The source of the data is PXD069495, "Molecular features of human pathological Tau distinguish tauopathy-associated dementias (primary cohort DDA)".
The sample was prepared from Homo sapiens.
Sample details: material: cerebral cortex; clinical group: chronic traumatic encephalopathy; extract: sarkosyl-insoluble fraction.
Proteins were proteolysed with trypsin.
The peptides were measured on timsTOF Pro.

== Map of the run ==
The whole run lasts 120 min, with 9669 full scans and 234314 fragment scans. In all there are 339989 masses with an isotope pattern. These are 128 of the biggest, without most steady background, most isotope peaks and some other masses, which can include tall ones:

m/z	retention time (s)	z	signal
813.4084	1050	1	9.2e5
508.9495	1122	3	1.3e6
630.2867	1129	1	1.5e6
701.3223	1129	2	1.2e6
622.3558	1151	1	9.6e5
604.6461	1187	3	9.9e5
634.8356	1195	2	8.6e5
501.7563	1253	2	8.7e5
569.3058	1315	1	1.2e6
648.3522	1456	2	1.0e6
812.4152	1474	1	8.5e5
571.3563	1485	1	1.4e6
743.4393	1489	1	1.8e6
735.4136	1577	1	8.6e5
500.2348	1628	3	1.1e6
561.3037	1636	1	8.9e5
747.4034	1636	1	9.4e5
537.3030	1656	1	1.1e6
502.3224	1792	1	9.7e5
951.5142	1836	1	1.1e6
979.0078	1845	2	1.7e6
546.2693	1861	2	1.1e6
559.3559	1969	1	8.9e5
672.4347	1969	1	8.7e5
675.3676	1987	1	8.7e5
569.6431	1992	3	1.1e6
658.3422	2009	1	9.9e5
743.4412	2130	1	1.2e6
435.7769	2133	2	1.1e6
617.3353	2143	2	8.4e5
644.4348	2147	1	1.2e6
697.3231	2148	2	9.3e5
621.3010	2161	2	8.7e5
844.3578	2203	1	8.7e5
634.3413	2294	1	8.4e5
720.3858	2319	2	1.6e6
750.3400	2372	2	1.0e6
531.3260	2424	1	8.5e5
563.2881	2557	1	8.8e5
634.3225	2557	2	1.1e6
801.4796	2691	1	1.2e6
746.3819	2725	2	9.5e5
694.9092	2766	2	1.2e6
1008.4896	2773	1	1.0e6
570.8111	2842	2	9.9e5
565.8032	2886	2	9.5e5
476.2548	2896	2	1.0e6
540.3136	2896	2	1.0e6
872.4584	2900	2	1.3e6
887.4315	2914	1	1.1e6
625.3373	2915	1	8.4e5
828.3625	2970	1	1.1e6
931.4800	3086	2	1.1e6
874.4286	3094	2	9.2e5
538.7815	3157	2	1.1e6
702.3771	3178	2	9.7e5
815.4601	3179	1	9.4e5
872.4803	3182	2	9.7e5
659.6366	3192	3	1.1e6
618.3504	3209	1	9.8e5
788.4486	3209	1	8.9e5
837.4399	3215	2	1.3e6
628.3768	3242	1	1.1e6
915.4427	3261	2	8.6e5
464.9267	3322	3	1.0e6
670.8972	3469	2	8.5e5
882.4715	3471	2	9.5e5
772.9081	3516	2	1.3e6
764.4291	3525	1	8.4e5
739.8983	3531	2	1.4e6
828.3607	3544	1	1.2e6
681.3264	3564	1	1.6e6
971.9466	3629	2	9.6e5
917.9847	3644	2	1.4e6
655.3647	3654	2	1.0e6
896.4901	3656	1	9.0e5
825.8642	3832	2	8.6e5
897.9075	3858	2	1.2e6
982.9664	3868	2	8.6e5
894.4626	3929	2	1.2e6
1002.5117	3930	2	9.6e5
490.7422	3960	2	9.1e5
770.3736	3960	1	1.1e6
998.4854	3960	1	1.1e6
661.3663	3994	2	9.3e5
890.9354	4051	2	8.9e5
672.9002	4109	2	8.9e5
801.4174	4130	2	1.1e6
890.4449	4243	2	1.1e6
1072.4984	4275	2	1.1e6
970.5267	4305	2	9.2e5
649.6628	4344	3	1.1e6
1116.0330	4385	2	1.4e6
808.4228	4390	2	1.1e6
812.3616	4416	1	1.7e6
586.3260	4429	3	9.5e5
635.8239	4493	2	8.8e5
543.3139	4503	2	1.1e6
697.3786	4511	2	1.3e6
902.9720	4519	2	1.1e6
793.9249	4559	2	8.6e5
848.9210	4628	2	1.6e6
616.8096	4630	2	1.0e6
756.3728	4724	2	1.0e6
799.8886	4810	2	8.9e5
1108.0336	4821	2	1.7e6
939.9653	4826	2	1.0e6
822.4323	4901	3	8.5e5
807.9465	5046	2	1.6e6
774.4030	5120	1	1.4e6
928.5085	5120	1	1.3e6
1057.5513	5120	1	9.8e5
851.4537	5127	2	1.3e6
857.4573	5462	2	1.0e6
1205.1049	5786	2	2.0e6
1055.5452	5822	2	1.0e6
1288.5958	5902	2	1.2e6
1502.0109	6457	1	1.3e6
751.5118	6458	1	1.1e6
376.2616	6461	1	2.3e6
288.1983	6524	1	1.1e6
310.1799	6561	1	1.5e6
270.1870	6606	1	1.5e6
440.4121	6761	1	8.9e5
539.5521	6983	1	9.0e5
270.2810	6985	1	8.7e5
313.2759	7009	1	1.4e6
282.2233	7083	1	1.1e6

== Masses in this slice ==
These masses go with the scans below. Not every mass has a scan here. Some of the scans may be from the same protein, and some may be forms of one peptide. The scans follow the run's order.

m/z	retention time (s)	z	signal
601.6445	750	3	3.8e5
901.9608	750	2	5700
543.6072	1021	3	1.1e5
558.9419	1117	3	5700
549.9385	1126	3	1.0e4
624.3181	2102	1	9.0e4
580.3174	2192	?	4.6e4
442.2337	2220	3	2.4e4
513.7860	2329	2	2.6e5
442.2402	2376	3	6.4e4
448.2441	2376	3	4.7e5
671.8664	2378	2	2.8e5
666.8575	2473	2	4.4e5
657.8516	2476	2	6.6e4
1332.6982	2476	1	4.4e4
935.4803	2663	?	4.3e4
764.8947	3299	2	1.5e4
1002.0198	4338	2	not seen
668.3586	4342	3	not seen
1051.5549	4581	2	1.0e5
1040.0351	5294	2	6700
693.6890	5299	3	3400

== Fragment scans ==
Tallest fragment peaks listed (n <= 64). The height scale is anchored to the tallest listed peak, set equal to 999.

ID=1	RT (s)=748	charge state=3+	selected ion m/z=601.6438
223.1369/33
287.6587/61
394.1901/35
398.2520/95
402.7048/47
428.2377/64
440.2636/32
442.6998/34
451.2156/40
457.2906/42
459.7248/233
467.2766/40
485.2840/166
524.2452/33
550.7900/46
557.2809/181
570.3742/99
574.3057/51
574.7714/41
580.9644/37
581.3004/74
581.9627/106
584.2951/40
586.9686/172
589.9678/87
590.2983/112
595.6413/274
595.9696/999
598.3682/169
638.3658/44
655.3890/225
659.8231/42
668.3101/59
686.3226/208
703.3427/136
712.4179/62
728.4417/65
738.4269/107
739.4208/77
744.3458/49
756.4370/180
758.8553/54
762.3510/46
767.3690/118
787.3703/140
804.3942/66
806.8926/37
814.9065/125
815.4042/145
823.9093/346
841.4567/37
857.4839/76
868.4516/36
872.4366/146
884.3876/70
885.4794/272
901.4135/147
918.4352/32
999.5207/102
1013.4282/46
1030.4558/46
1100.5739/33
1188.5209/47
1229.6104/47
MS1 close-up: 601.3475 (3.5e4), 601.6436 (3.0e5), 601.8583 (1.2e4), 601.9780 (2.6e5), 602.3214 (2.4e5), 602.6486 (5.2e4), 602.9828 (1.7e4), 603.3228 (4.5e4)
Top hit: RLQSIGTENTEENRR
Est. probability: 99%
Not ruled out: -
Labelled peaks: y3^2+ (223.1369) | y4 (574.3057) | y4^2+ (287.6587) | y5 (703.3427) | y6 (804.3942) | y6^2+ (402.7048) | y7 (918.4352) | y7^2+ (459.7248) | y8^2+ (524.2452) | y9^2+ (574.7714) | y11^2+ (659.8231) | y13^2+ (767.3690) | y14^2+ (823.9093) | b3 (398.2520) | b4 (485.2840) | b5 (598.3682) | b6 (655.3890) | b7 (756.4370) | b8 (885.4794) | b9 (999.5207) | b10 (1100.5739) | b10^2+ (550.7900) | b11 (1229.6104) | b14^2+ (814.9065) | y3-NH3 (428.2377) | y4-NH3 (557.2809) | y5-NH3 (686.3226) | y6-NH3 (787.3703) | y6-NH3^2+ (394.1901) | y7-NH3 (901.4135) | y7-NH3^2+ (451.2156) | y8-NH3 (1030.4558) | y10-NH3 (1188.5209) | y13-NH3^2+ (758.8553) | y14-NH3^2+ (815.4042) | b4-H2O (467.2766) | b6-NH3 (638.3658) | b7-H2O (738.4269) | b7-NH3 (739.4208) | b8-NH3 (868.4516) | a4 (457.2906) | a5 (570.3742) | a7 (728.4417) | a8 (857.4839) | parent-H2O^3+ (595.6413) | parent-NH3^3+ (595.9696)

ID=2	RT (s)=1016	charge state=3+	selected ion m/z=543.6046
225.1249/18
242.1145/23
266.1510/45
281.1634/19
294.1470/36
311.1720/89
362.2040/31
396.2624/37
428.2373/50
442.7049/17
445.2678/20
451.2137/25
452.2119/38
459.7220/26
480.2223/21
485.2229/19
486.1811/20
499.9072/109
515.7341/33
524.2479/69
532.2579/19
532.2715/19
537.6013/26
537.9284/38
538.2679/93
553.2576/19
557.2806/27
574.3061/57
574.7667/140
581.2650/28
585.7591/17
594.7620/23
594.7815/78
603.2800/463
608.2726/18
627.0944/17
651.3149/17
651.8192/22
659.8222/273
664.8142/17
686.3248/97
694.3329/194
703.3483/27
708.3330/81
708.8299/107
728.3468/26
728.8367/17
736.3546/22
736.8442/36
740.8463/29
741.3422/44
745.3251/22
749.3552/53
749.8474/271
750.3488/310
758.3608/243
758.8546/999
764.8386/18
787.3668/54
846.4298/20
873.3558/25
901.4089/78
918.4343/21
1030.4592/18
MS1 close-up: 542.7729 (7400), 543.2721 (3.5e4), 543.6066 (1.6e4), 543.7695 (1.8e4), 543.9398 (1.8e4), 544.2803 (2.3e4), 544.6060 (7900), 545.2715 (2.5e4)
Compared with scan 1, this peptide measures about 174.12 Da lighter. Recurring here: scan 1's y4, y5, y7, y7^2+, y8^2+, y9^2+ and y11^2+. Shifted by that mass: scan 1's b4 to 311.1720 (b3 here).
Top hit: LQS[Dehydrated]IGTENTEENRR
Est. probability: 90%
Not ruled out: -
Labelled peaks: y3 (445.2678) | y4 (574.3061) | y5 (703.3483) | y7 (918.4343) | y7^2+ (459.7220) | y8^2+ (524.2479) | y9^2+ (574.7667) | y10^2+ (603.2800) | y11^2+ (659.8222) | y12^2+ (694.3329) | y13^2+ (758.3608) | b3 (311.1720) | y3-NH3 (428.2373) | y4-NH3 (557.2806) | y5-NH3 (686.3248) | y6-NH3 (787.3668) | y7-NH3 (901.4089) | y7-NH3^2+ (451.2137) | y8-NH3 (1030.4592) | y8-NH3^2+ (515.7341) | y10-NH3^2+ (594.7620) | y11-NH3^2+ (651.3149) | y13-H2O^2+ (749.3552) | y13-NH3^2+ (749.8474) | b2-NH3 (225.1249) | b3-NH3 (294.1470) | parent-H2O^3+ (537.6013) | parent-NH3^3+ (537.9284) | y11-NH3^2+ isotope (651.8192) | y13-NH3^2+ isotope (750.3488)

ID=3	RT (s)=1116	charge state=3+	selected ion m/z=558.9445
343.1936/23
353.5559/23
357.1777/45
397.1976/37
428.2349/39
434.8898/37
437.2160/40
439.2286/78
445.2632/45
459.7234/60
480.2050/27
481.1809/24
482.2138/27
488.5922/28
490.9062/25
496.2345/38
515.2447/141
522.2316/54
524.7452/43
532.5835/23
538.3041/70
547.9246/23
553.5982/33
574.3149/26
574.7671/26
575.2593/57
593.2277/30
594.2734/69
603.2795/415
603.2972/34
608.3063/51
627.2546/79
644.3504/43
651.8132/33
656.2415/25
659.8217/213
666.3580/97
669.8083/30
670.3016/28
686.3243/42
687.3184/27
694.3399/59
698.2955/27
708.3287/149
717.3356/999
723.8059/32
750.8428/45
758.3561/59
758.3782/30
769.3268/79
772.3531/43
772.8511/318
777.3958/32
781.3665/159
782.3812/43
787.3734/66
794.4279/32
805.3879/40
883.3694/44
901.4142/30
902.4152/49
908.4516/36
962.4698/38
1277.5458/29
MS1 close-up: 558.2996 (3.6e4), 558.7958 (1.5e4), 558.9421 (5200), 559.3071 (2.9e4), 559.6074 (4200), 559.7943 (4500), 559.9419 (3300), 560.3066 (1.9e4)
Relative to scan 2, the neutral mass is about 46.02 Da heavier. Recurring here: that scan's y3, y7^2+, y9^2+, y10^2+ and y11^2+. Moved by the same mass, divided by the ion's charge: scan 2's y12^2+ to 717.3356, y13^2+ to 781.3665.
Top hit: LQS[Formyl]IGTENTEENRR
Est. probability: 90%
Not ruled out: -
Labelled peaks: y3 (445.2632) | y7^2+ (459.7234) | y9^2+ (574.7671) | y10^2+ (603.2795) | y11^2+ (659.8217) | y12^2+ (717.3356) | y13^2+ (781.3665) | b3 (357.1777) | y3-NH3 (428.2349) | y5-NH3 (686.3243) | y6-NH3 (787.3734) | y7-NH3 (901.4142) | y8-H2O^2+ (515.2447) | y10-H2O^2+ (594.2734) | y12-H2O^2+ (708.3287) | y13-H2O^2+ (772.3531) | y13-NH3^2+ (772.8511)

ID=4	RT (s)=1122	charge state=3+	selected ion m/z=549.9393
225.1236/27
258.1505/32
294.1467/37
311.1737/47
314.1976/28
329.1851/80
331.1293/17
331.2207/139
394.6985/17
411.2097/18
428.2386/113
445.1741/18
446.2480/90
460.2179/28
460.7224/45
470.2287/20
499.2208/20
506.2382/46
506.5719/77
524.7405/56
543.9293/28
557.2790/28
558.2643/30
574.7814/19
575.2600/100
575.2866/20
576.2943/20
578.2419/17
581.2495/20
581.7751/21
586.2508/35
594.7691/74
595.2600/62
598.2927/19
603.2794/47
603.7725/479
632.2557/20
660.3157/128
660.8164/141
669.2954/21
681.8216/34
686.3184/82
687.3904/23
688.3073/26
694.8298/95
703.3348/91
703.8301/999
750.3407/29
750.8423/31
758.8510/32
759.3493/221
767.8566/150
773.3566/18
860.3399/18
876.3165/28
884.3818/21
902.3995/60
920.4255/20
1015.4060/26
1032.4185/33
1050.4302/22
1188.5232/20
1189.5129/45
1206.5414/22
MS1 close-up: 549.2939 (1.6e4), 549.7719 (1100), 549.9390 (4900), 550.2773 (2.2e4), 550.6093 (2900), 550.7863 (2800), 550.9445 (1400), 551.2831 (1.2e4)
Top hit: LQSIGTENTEEN[Deamidated]RR
Est. probability: 99%
Not ruled out: -
Labelled peaks: y2 (331.2207) | y3 (446.2480) | y4 (575.2866) | y7^2+ (460.2179) | y8^2+ (524.7405) | y9^2+ (575.2600) | y10 (1206.5414) | y10^2+ (603.7725) | y11^2+ (660.3157) | y12^2+ (703.8301) | y13^2+ (767.8566) | b3 (329.1851) | y2-NH3 (314.1976) | y3-H2O (428.2386) | y4-H2O (557.2790) | y4-NH3 (558.2643) | y5-H2O (686.3184) | y7-NH3 (902.3995) | y10-H2O (1188.5232) | y10-NH3 (1189.5129) | y10-H2O^2+ (594.7691) | y10-NH3^2+ (595.2600) | y12-H2O^2+ (694.8298) | y13-H2O^2+ (758.8510) | y13-NH3^2+ (759.3493) | b2-NH3 (225.1236) | b3-H2O (311.1737) | parent-H2O^3+ (543.9293) | y11^2+ isotope (660.8164)

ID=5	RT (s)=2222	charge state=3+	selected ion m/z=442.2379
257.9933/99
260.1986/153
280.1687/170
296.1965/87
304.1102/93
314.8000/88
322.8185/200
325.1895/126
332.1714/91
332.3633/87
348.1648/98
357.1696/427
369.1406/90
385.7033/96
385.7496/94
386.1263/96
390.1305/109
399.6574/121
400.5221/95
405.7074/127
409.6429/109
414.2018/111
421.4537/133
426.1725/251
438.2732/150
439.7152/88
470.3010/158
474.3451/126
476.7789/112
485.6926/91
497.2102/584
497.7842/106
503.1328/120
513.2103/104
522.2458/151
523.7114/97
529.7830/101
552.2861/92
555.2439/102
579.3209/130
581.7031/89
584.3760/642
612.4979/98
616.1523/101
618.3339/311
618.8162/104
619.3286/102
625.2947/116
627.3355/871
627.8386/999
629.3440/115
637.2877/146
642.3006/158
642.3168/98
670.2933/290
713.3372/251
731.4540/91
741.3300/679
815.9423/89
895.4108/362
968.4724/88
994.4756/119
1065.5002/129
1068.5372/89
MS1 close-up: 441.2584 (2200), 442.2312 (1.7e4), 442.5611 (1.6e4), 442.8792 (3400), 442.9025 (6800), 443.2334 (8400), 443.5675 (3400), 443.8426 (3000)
Top hit: AD[Dehydrated]DGRPFPQVIK
Est. probability: 20%
Not ruled out: ADD[Dehydrated]GRPFPQVIK - 20%
Labelled peaks, taking the likeliest candidate: y2 (260.1986) | y5 (584.3760) | y6 (731.4540) | y11^2+ (627.3355) | b5 (497.2102) | b7 (741.3300) | b10 (1065.5002) | y4-NH3 (470.3010) | y11-H2O^2+ (618.3339) | y11-NH3^2+ (618.8162) | a7 (713.3372) | int. PQV (325.1895) | int. D[Dehydrated]DGR (426.1725) | int. PQVI (438.2732) | y11^2+ isotope (627.8386)

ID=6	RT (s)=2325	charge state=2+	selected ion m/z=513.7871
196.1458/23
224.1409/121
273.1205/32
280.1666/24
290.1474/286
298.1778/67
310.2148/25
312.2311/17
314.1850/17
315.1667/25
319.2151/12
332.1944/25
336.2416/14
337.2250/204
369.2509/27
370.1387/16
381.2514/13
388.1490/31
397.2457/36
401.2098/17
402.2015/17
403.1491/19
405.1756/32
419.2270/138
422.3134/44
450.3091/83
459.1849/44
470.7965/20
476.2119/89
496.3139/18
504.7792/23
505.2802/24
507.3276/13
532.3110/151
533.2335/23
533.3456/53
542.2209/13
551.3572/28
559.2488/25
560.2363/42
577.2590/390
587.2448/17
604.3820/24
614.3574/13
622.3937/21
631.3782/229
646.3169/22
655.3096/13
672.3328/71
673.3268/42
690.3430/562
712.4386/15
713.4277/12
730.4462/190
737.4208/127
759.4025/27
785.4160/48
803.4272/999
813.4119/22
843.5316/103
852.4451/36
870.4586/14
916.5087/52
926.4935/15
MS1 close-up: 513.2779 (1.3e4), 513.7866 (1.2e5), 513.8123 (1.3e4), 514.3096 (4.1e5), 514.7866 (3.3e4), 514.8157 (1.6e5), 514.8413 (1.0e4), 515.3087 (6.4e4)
Top hit: unknown

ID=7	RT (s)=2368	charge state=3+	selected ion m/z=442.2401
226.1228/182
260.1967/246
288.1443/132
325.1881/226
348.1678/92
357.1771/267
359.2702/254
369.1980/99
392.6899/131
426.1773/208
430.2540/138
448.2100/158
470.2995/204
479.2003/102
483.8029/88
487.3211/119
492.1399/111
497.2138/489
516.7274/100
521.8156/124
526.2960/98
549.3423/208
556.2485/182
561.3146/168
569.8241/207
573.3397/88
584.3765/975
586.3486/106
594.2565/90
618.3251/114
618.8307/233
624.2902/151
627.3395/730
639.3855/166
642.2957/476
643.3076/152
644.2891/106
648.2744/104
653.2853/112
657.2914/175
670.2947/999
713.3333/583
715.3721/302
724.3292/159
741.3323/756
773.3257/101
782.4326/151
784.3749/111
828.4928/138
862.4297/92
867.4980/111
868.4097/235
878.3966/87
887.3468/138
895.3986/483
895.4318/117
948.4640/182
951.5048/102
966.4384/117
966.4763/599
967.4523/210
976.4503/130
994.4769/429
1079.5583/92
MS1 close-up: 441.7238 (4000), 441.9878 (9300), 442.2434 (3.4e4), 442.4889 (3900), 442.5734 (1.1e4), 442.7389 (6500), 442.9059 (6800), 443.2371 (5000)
Top hit: ADD[Dehydrated]GRPFPQVIK
Est. probability: 80%
Not ruled out: -
Labelled peaks: y2 (260.1967) | y3 (359.2702) | y4 (487.3211) | y5 (584.3765) | y7 (828.4928) | y10^2+ (569.8241) | y11^2+ (627.3395) | b5 (497.2138) | b6 (594.2565) | b7 (741.3323) | b9 (966.4384) | y4-NH3 (470.2995) | y10-NH3^2+ (561.3146) | y11-H2O^2+ (618.3251) | y11-NH3^2+ (618.8307) | b5-H2O (479.2003) | a7 (713.3333) | int. PQV (325.1881)

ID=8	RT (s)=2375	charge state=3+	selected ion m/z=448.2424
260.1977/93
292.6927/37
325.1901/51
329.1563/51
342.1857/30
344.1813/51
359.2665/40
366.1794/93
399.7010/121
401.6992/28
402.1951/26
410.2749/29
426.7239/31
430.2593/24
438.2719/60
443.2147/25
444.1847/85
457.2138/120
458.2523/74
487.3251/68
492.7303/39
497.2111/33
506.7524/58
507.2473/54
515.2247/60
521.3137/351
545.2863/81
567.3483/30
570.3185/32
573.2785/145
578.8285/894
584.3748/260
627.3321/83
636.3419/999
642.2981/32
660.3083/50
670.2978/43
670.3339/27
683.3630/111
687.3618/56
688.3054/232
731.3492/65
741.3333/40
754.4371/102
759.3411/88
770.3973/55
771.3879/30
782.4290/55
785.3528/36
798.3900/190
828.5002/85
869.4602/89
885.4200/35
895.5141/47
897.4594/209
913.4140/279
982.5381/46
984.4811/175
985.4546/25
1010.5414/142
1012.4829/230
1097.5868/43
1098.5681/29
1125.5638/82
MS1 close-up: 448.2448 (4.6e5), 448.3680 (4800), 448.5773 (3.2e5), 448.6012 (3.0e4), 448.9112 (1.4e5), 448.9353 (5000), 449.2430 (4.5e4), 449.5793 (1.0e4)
Top hit: ADDGRPFPQVIK
Est. probability: 99%
Not ruled out: -
Labelled peaks: y2 (260.1977) | y3 (359.2665) | y4 (487.3251) | y5 (584.3748) | y5^2+ (292.6927) | y7 (828.5002) | y9^2+ (521.3137) | y10^2+ (578.8285) | y11^2+ (636.3419) | b5 (515.2247) | b7 (759.3411) | b9^2+ (492.7303) | y5-NH3 (567.3483) | y10-NH3^2+ (570.3185) | y11-H2O^2+ (627.3321) | b5-H2O (497.2111) | b7-H2O (741.3333) | a7 (731.3492) | int. PQV (325.1901) | int. DGR (329.1563) | int. PQVI (438.2719) | int. DDGR (444.1847) | int. GRPF (458.2523)

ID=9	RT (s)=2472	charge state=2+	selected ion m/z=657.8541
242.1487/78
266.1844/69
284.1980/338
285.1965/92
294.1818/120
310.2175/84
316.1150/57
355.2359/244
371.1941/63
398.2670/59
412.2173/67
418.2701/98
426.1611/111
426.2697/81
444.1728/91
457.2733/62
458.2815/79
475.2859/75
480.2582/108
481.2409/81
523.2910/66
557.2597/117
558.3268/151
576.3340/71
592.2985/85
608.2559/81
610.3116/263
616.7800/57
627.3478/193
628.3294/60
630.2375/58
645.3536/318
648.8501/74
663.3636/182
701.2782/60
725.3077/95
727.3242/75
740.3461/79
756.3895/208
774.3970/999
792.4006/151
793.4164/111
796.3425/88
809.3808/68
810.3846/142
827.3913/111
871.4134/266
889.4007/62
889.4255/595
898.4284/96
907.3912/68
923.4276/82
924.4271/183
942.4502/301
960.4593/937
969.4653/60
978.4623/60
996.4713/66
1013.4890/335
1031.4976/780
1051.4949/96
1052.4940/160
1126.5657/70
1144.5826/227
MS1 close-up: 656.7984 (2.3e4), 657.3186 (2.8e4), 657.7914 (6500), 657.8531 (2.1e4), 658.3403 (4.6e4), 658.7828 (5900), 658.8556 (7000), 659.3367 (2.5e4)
Top hit: GILAADEST[Dehydrated]GSIAK
Est. probability: 40%
Not ruled out: GILAADES[Dehydrated]TGSIAK - 25%; GILAADE[Dehydrated]STGSIAK - 15%
Labelled peaks, taking the likeliest candidate: y4 (418.2701) | y5 (475.2859) | y6 (558.3268) | y7 (645.3536) | y8 (774.3970) | y9 (889.4255) | y10 (960.4593) | y11 (1031.4976) | y12 (1144.5826) | b3 (284.1980) | b4 (355.2359) | b5 (426.2697) | y5-H2O (457.2733) | y7-H2O (627.3478) | y7-NH3 (628.3294) | y8-H2O (756.3895) | y9-H2O (871.4134) | y10-H2O (942.4502) | y11-H2O (1013.4890) | y12-H2O (1126.5657) | b3-H2O (266.1844) | b6-H2O (523.2910) | parent-H2O^2+ (648.8501) | int. ADE (316.1150) | int. LAAD (371.1941)

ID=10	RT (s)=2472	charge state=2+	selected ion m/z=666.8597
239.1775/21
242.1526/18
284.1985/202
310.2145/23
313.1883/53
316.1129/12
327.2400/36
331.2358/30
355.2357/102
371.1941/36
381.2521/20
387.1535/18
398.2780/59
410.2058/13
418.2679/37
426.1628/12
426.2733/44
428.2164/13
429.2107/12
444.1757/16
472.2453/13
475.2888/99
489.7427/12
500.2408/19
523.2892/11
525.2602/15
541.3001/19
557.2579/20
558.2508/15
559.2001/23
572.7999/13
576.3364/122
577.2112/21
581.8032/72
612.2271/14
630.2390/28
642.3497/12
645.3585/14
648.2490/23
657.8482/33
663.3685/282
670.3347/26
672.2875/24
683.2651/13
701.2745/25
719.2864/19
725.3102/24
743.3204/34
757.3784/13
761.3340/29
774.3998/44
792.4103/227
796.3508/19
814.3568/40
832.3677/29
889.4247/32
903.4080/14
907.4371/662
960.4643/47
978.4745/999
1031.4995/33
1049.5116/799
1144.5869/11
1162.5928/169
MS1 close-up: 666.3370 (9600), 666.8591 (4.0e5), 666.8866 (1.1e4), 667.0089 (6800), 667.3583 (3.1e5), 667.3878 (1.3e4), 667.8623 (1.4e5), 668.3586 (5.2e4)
Top hit: GILAADESTGSIAK
Est. probability: 99%
Not ruled out: -
Labelled peaks: y3 (331.2358) | y4 (418.2679) | y5 (475.2888) | y6 (576.3364) | y7 (663.3685) | y8 (792.4103) | y9 (907.4371) | y10 (978.4745) | y10^2+ (489.7427) | y11 (1049.5116) | y11^2+ (525.2602) | y12 (1162.5928) | y12^2+ (581.8032) | b3 (284.1985) | b4 (355.2357) | b5 (426.2733) | b6 (541.3001) | b7 (670.3347) | b8 (757.3784) | y7-H2O (645.3585) | y8-H2O (774.3998) | y9-H2O (889.4247) | y10-H2O (960.4643) | y11-H2O (1031.4995) | y12-H2O (1144.5869) | y12-H2O^2+ (572.7999) | b6-H2O (523.2892) | a4 (327.2400) | a5 (398.2780) | a7 (642.3497) | parent-H2O^2+ (657.8482) | int. ADE (316.1129) | int. LAAD (371.1941) | int. AADE (387.1535)

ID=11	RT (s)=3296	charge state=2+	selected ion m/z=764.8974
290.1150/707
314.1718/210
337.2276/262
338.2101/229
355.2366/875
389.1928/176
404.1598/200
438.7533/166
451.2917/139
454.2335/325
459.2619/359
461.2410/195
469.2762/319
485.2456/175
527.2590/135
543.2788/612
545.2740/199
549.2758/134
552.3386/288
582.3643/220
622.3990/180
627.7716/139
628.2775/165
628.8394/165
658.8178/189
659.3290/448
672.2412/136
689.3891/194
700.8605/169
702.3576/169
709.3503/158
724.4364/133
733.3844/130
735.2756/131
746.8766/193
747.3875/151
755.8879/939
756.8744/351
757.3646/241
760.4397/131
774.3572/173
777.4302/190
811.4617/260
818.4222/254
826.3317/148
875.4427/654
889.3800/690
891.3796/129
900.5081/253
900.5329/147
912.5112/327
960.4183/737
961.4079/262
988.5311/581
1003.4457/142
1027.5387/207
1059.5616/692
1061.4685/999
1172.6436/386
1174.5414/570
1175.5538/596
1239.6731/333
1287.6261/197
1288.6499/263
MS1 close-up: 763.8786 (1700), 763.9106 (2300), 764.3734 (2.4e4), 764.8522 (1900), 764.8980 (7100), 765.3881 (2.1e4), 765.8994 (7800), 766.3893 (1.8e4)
Top hit: QLLLTADDRVNPC[Propionamide]
Est. probability: 99%
Not ruled out: -
Labelled peaks: y2 (290.1150) | y3 (404.1598) | y5 (659.3290) | y6 (774.3572) | y7 (889.3800) | y8 (960.4183) | y9 (1061.4685) | y10 (1174.5414) | y11 (1287.6261) | y12^2+ (700.8605) | b3 (355.2366) | b11 (1239.6731) | b3-H2O (337.2276) | b3-NH3 (338.2101) | b4-NH3 (451.2917) | b5-NH3 (552.3386) | b6-H2O (622.3990) | parent-H2O^2+ (755.8879) | int. DRVN (485.2456) | y10 isotope (1175.5538)

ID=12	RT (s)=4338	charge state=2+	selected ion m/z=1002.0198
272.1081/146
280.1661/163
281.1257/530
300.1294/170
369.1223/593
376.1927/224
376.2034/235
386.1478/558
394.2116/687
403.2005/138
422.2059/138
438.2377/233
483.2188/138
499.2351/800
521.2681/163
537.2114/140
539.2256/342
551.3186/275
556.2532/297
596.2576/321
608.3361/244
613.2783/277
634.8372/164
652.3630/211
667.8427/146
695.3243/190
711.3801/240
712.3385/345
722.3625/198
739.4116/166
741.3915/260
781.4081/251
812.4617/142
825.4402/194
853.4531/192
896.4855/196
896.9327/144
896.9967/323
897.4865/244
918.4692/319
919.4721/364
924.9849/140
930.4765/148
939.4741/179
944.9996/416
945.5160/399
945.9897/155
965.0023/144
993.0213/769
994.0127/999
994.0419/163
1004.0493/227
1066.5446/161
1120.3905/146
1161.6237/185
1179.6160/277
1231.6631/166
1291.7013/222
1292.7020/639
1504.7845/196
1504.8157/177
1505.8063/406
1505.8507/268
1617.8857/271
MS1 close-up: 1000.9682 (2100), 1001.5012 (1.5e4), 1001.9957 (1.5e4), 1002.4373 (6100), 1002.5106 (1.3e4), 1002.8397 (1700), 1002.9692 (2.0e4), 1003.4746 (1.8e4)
Top hit: NPC[Propionamide]IGGVILFHETLYQK
Est. probability: 99%
Not ruled out: -
Labelled peaks: y3 (438.2377) | y4 (551.3186) | y5 (652.3630) | y6 (781.4081) | y7 (918.4692) | y10 (1291.7013) | y13 (1504.8157) | y14 (1617.8857) | y15^2+ (896.4855) | y16^2+ (944.9996) | b3 (386.1478) | b4 (499.2351) | b5 (556.2532) | b6 (613.2783) | b7 (712.3385) | b8 (825.4402) | b3-NH3 (369.1223) | b5-NH3 (539.2256) | b6-NH3 (596.2576) | b7-NH3 (695.3243) | b12-NH3^2+ (667.8427) | parent-H2O^2+ (993.0213) | int. PC[Propionamide] (272.1081) | y7 isotope (919.4721)

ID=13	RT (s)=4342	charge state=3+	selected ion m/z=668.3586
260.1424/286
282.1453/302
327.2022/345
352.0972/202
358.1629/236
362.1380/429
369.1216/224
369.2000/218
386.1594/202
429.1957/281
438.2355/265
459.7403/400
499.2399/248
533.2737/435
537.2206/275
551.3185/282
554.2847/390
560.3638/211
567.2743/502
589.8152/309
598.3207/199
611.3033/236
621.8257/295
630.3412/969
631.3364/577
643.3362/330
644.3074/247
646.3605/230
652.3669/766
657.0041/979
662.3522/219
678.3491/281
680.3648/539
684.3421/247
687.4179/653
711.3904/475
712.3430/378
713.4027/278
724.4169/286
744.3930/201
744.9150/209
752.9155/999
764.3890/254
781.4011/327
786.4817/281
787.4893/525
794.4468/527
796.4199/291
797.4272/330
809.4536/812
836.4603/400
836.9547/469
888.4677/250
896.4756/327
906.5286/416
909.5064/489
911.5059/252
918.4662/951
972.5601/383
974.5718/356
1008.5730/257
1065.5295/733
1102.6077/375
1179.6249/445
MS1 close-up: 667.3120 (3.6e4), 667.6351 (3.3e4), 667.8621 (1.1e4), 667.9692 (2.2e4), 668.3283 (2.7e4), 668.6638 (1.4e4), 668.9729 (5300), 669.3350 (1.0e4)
Same neutral mass as scan 12, in a different charge state and at about the same time. Shared peaks include scan 12's b4, b7, y3, y4, y5, y6, y7 and y15^2+.
Top hit: NPC[Propionamide]IGGVILFHETLYQK
Est. probability: 99%
Not ruled out: -
Labelled peaks: y3 (438.2355) | y4 (551.3185) | y5 (652.3669) | y6 (781.4011) | y7 (918.4662) | y7^2+ (459.7403) | y8 (1065.5295) | y8^2+ (533.2737) | y9^2+ (589.8152) | y10^2+ (646.3605) | y13^2+ (752.9155) | y14^2+ (809.4536) | y15^2+ (896.4756) | y16^3+ (630.3412) | b4 (499.2399) | b7 (712.3430) | y6-NH3 (764.3890) | y13-NH3^2+ (744.3930) | b3-NH3 (369.1216) | parent-H2O^3+ (662.3522) | int. IGGV (327.2022)

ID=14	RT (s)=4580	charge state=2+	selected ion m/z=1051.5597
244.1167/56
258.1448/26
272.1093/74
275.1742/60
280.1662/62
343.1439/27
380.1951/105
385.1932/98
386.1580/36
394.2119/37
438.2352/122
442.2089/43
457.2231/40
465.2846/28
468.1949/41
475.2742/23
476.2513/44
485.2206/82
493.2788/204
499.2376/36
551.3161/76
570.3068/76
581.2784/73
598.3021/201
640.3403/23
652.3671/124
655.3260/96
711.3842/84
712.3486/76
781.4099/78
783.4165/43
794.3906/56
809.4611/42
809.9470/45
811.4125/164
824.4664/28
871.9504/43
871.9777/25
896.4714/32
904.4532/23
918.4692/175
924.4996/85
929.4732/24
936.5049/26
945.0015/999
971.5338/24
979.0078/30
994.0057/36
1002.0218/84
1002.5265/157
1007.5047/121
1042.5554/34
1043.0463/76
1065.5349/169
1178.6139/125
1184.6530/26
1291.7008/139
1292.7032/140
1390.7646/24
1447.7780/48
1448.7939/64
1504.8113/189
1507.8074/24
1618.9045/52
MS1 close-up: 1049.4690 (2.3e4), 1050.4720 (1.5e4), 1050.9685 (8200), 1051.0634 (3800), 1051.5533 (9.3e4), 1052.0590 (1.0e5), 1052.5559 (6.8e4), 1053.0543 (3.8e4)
Against scan 13, this peptide measures about 99.05 Da heavier. Shared peaks include scan 13's y3, y4, y5, y6, y7, y8, y14^2+ and y15^2+. Shifted by that mass: that scan's b4 to 598.3021 (b5 here), b7 to 811.4125 (b8 here).
Top hit: VNPC[Propionamide]IGGVILFHETLYQK
Est. probability: 99%
Not ruled out: -
Labelled peaks: y2 (275.1742) | y3 (438.2352) | y4 (551.3161) | y5 (652.3671) | y6 (781.4099) | y7 (918.4692) | y8 (1065.5349) | y9 (1178.6139) | y10 (1291.7008) | y11 (1390.7646) | y12 (1447.7780) | y13 (1504.8113) | y14^2+ (809.4611) | y15^2+ (896.4714) | y16^2+ (945.0015) | y17^2+ (1002.0218) | b4 (485.2206) | b5 (598.3021) | b6 (655.3260) | b7 (712.3486) | b8 (811.4125) | b9 (924.4996) | b11 (1184.6530) | y2-NH3 (258.1448) | y16-NH3^2+ (936.5049) | b4-NH3 (468.1949) | b5-NH3 (581.2784) | b8-NH3 (794.3906) | a4 (457.2231) | a5 (570.3068) | a8 (783.4165) | parent-H2O^2+ (1042.5554) | parent-NH3^2+ (1043.0463) | int. PC[Propionamide]I (385.1932) | int. PC[Propionamide]IG (442.2089) | int. NPC[Propionamide]I (499.2376) | y17^2+ isotope (1002.5265) | y10 isotope (1292.7032)

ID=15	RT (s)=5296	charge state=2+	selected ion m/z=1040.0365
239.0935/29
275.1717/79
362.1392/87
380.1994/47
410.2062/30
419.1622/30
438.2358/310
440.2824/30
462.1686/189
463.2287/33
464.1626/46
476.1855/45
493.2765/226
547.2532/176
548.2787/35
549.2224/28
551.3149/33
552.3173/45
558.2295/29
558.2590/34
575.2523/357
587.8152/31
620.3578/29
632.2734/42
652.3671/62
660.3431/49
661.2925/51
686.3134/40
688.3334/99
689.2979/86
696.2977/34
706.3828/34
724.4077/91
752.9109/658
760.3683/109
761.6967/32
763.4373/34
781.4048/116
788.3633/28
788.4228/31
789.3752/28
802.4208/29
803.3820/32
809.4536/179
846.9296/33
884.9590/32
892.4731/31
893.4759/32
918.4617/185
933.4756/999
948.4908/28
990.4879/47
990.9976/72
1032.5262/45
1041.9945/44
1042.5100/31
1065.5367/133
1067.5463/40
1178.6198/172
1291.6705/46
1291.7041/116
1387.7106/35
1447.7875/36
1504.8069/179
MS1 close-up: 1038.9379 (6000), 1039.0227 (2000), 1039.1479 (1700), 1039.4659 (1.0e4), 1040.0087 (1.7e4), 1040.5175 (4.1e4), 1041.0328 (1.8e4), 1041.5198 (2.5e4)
Against scan 14, this peptide measures about 23.05 Da lighter. Recurring here: scan 14's y6, y7, y8, y9, y10, y12, y13 and y14^2+. Shifted by that mass: that scan's b4 to 462.1686, b5 to 575.2523, b6 to 632.2734, b7 to 689.2979, b8 to 788.3633.
Top hit: VNPC[Trioxidation]IGGVILFHETLYQK
Est. probability: 90%
Not ruled out: -
Labelled peaks: y2 (275.1717) | y3 (438.2358) | y4 (551.3149) | y5 (652.3671) | y6 (781.4048) | y7 (918.4617) | y8 (1065.5367) | y9 (1178.6198) | y10 (1291.7041) | y12 (1447.7875) | y12^2+ (724.4077) | y13 (1504.8069) | y13^2+ (752.9109) | y14^2+ (809.4536) | y15^2+ (884.9590) | y16^2+ (933.4756) | y17^2+ (990.4879) | b4 (462.1686) | b5 (575.2523) | b6 (632.2734) | b7 (689.2979) | b8 (788.3633) | b5-NH3 (558.2295) | a5 (547.2532) | a8 (760.3683) | int. PC[Trioxidation]I (362.1392) | int. PC[Trioxidation]IG (419.1622) | y17^2+ isotope (990.9976)

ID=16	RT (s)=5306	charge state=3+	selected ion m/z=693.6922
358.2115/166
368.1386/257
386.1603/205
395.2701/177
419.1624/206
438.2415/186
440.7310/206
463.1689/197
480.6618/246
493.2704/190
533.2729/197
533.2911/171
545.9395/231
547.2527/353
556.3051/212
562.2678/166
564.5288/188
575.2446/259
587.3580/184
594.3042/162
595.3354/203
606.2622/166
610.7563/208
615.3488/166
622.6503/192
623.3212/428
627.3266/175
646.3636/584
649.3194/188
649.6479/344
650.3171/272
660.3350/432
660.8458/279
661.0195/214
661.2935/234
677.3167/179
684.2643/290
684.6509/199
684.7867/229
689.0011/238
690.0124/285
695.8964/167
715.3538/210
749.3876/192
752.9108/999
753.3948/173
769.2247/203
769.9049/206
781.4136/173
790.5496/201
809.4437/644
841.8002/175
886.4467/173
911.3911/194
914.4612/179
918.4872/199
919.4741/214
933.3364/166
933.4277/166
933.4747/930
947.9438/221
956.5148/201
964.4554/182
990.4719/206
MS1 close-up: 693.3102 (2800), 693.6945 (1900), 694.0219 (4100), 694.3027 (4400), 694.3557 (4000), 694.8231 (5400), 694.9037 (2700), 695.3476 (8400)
Top hit: VNPC[Trioxidation]IGGVILFHETLYQK
Est. probability: 40%
Not ruled out: -
Labelled peaks: y3 (438.2415) | y6 (781.4136) | y8^2+ (533.2729) | y10^2+ (646.3636) | y11^2+ (695.8964) | y13^2+ (752.9108) | y14^2+ (809.4437) | y16^2+ (933.4747) | b5 (575.2446) | a5 (547.2527) | int. PC[Trioxidation]IG (419.1624)

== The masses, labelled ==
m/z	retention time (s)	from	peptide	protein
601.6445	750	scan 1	RLQSIGTENTEENRR	ALDOA
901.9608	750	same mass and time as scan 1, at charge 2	RLQSIGTENTEENRR	ALDOA
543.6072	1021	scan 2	LQS[Dehydrated]IGTENTEENRR	ALDOA
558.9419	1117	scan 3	LQS[Formyl]IGTENTEENRR	ALDOA
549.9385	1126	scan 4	LQSIGTENTEEN[Deamidated]RR	ALDOA
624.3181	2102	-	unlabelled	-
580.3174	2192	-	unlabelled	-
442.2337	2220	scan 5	AD[Dehydrated]DGRPFPQVIK (only a guess)	ALDOA, if the peptide is right
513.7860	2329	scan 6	unlabelled	-
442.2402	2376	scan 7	ADD[Dehydrated]GRPFPQVIK (uncertain)	ALDOA, if the peptide is right
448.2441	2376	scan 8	ADDGRPFPQVIK	ALDOA
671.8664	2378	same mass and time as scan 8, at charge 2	ADDGRPFPQVIK	ALDOA
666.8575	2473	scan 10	GILAADESTGSIAK	ALDOA
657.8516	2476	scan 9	GILAADEST[Dehydrated]GSIAK (only a guess)	ALDOA, if the peptide is right
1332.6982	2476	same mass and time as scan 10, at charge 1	GILAADESTGSIAK	ALDOA
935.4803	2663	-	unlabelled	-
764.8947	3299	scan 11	QLLLTADDRVNPC[Propionamide]	ALDOA
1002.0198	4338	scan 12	NPC[Propionamide]IGGVILFHETLYQK	ALDOA
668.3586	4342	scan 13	NPC[Propionamide]IGGVILFHETLYQK	ALDOA
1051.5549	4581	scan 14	VNPC[Propionamide]IGGVILFHETLYQK	ALDOA
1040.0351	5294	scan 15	VNPC[Trioxidation]IGGVILFHETLYQK	ALDOA
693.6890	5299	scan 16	VNPC[Trioxidation]IGGVILFHETLYQK (only a guess)	ALDOA, if the peptide is right

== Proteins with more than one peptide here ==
- Scans 1, 2, 3, 4, 8, 10, 11, 12, 13, 14 and 15: 7 peptides of Fructose-bisphosphate aldolase A (ALDOA, P04075). These scans cover residues 29-57 and 61-99 of its 364 residues. Scans 5, 7, 9 and 16 may belong here too.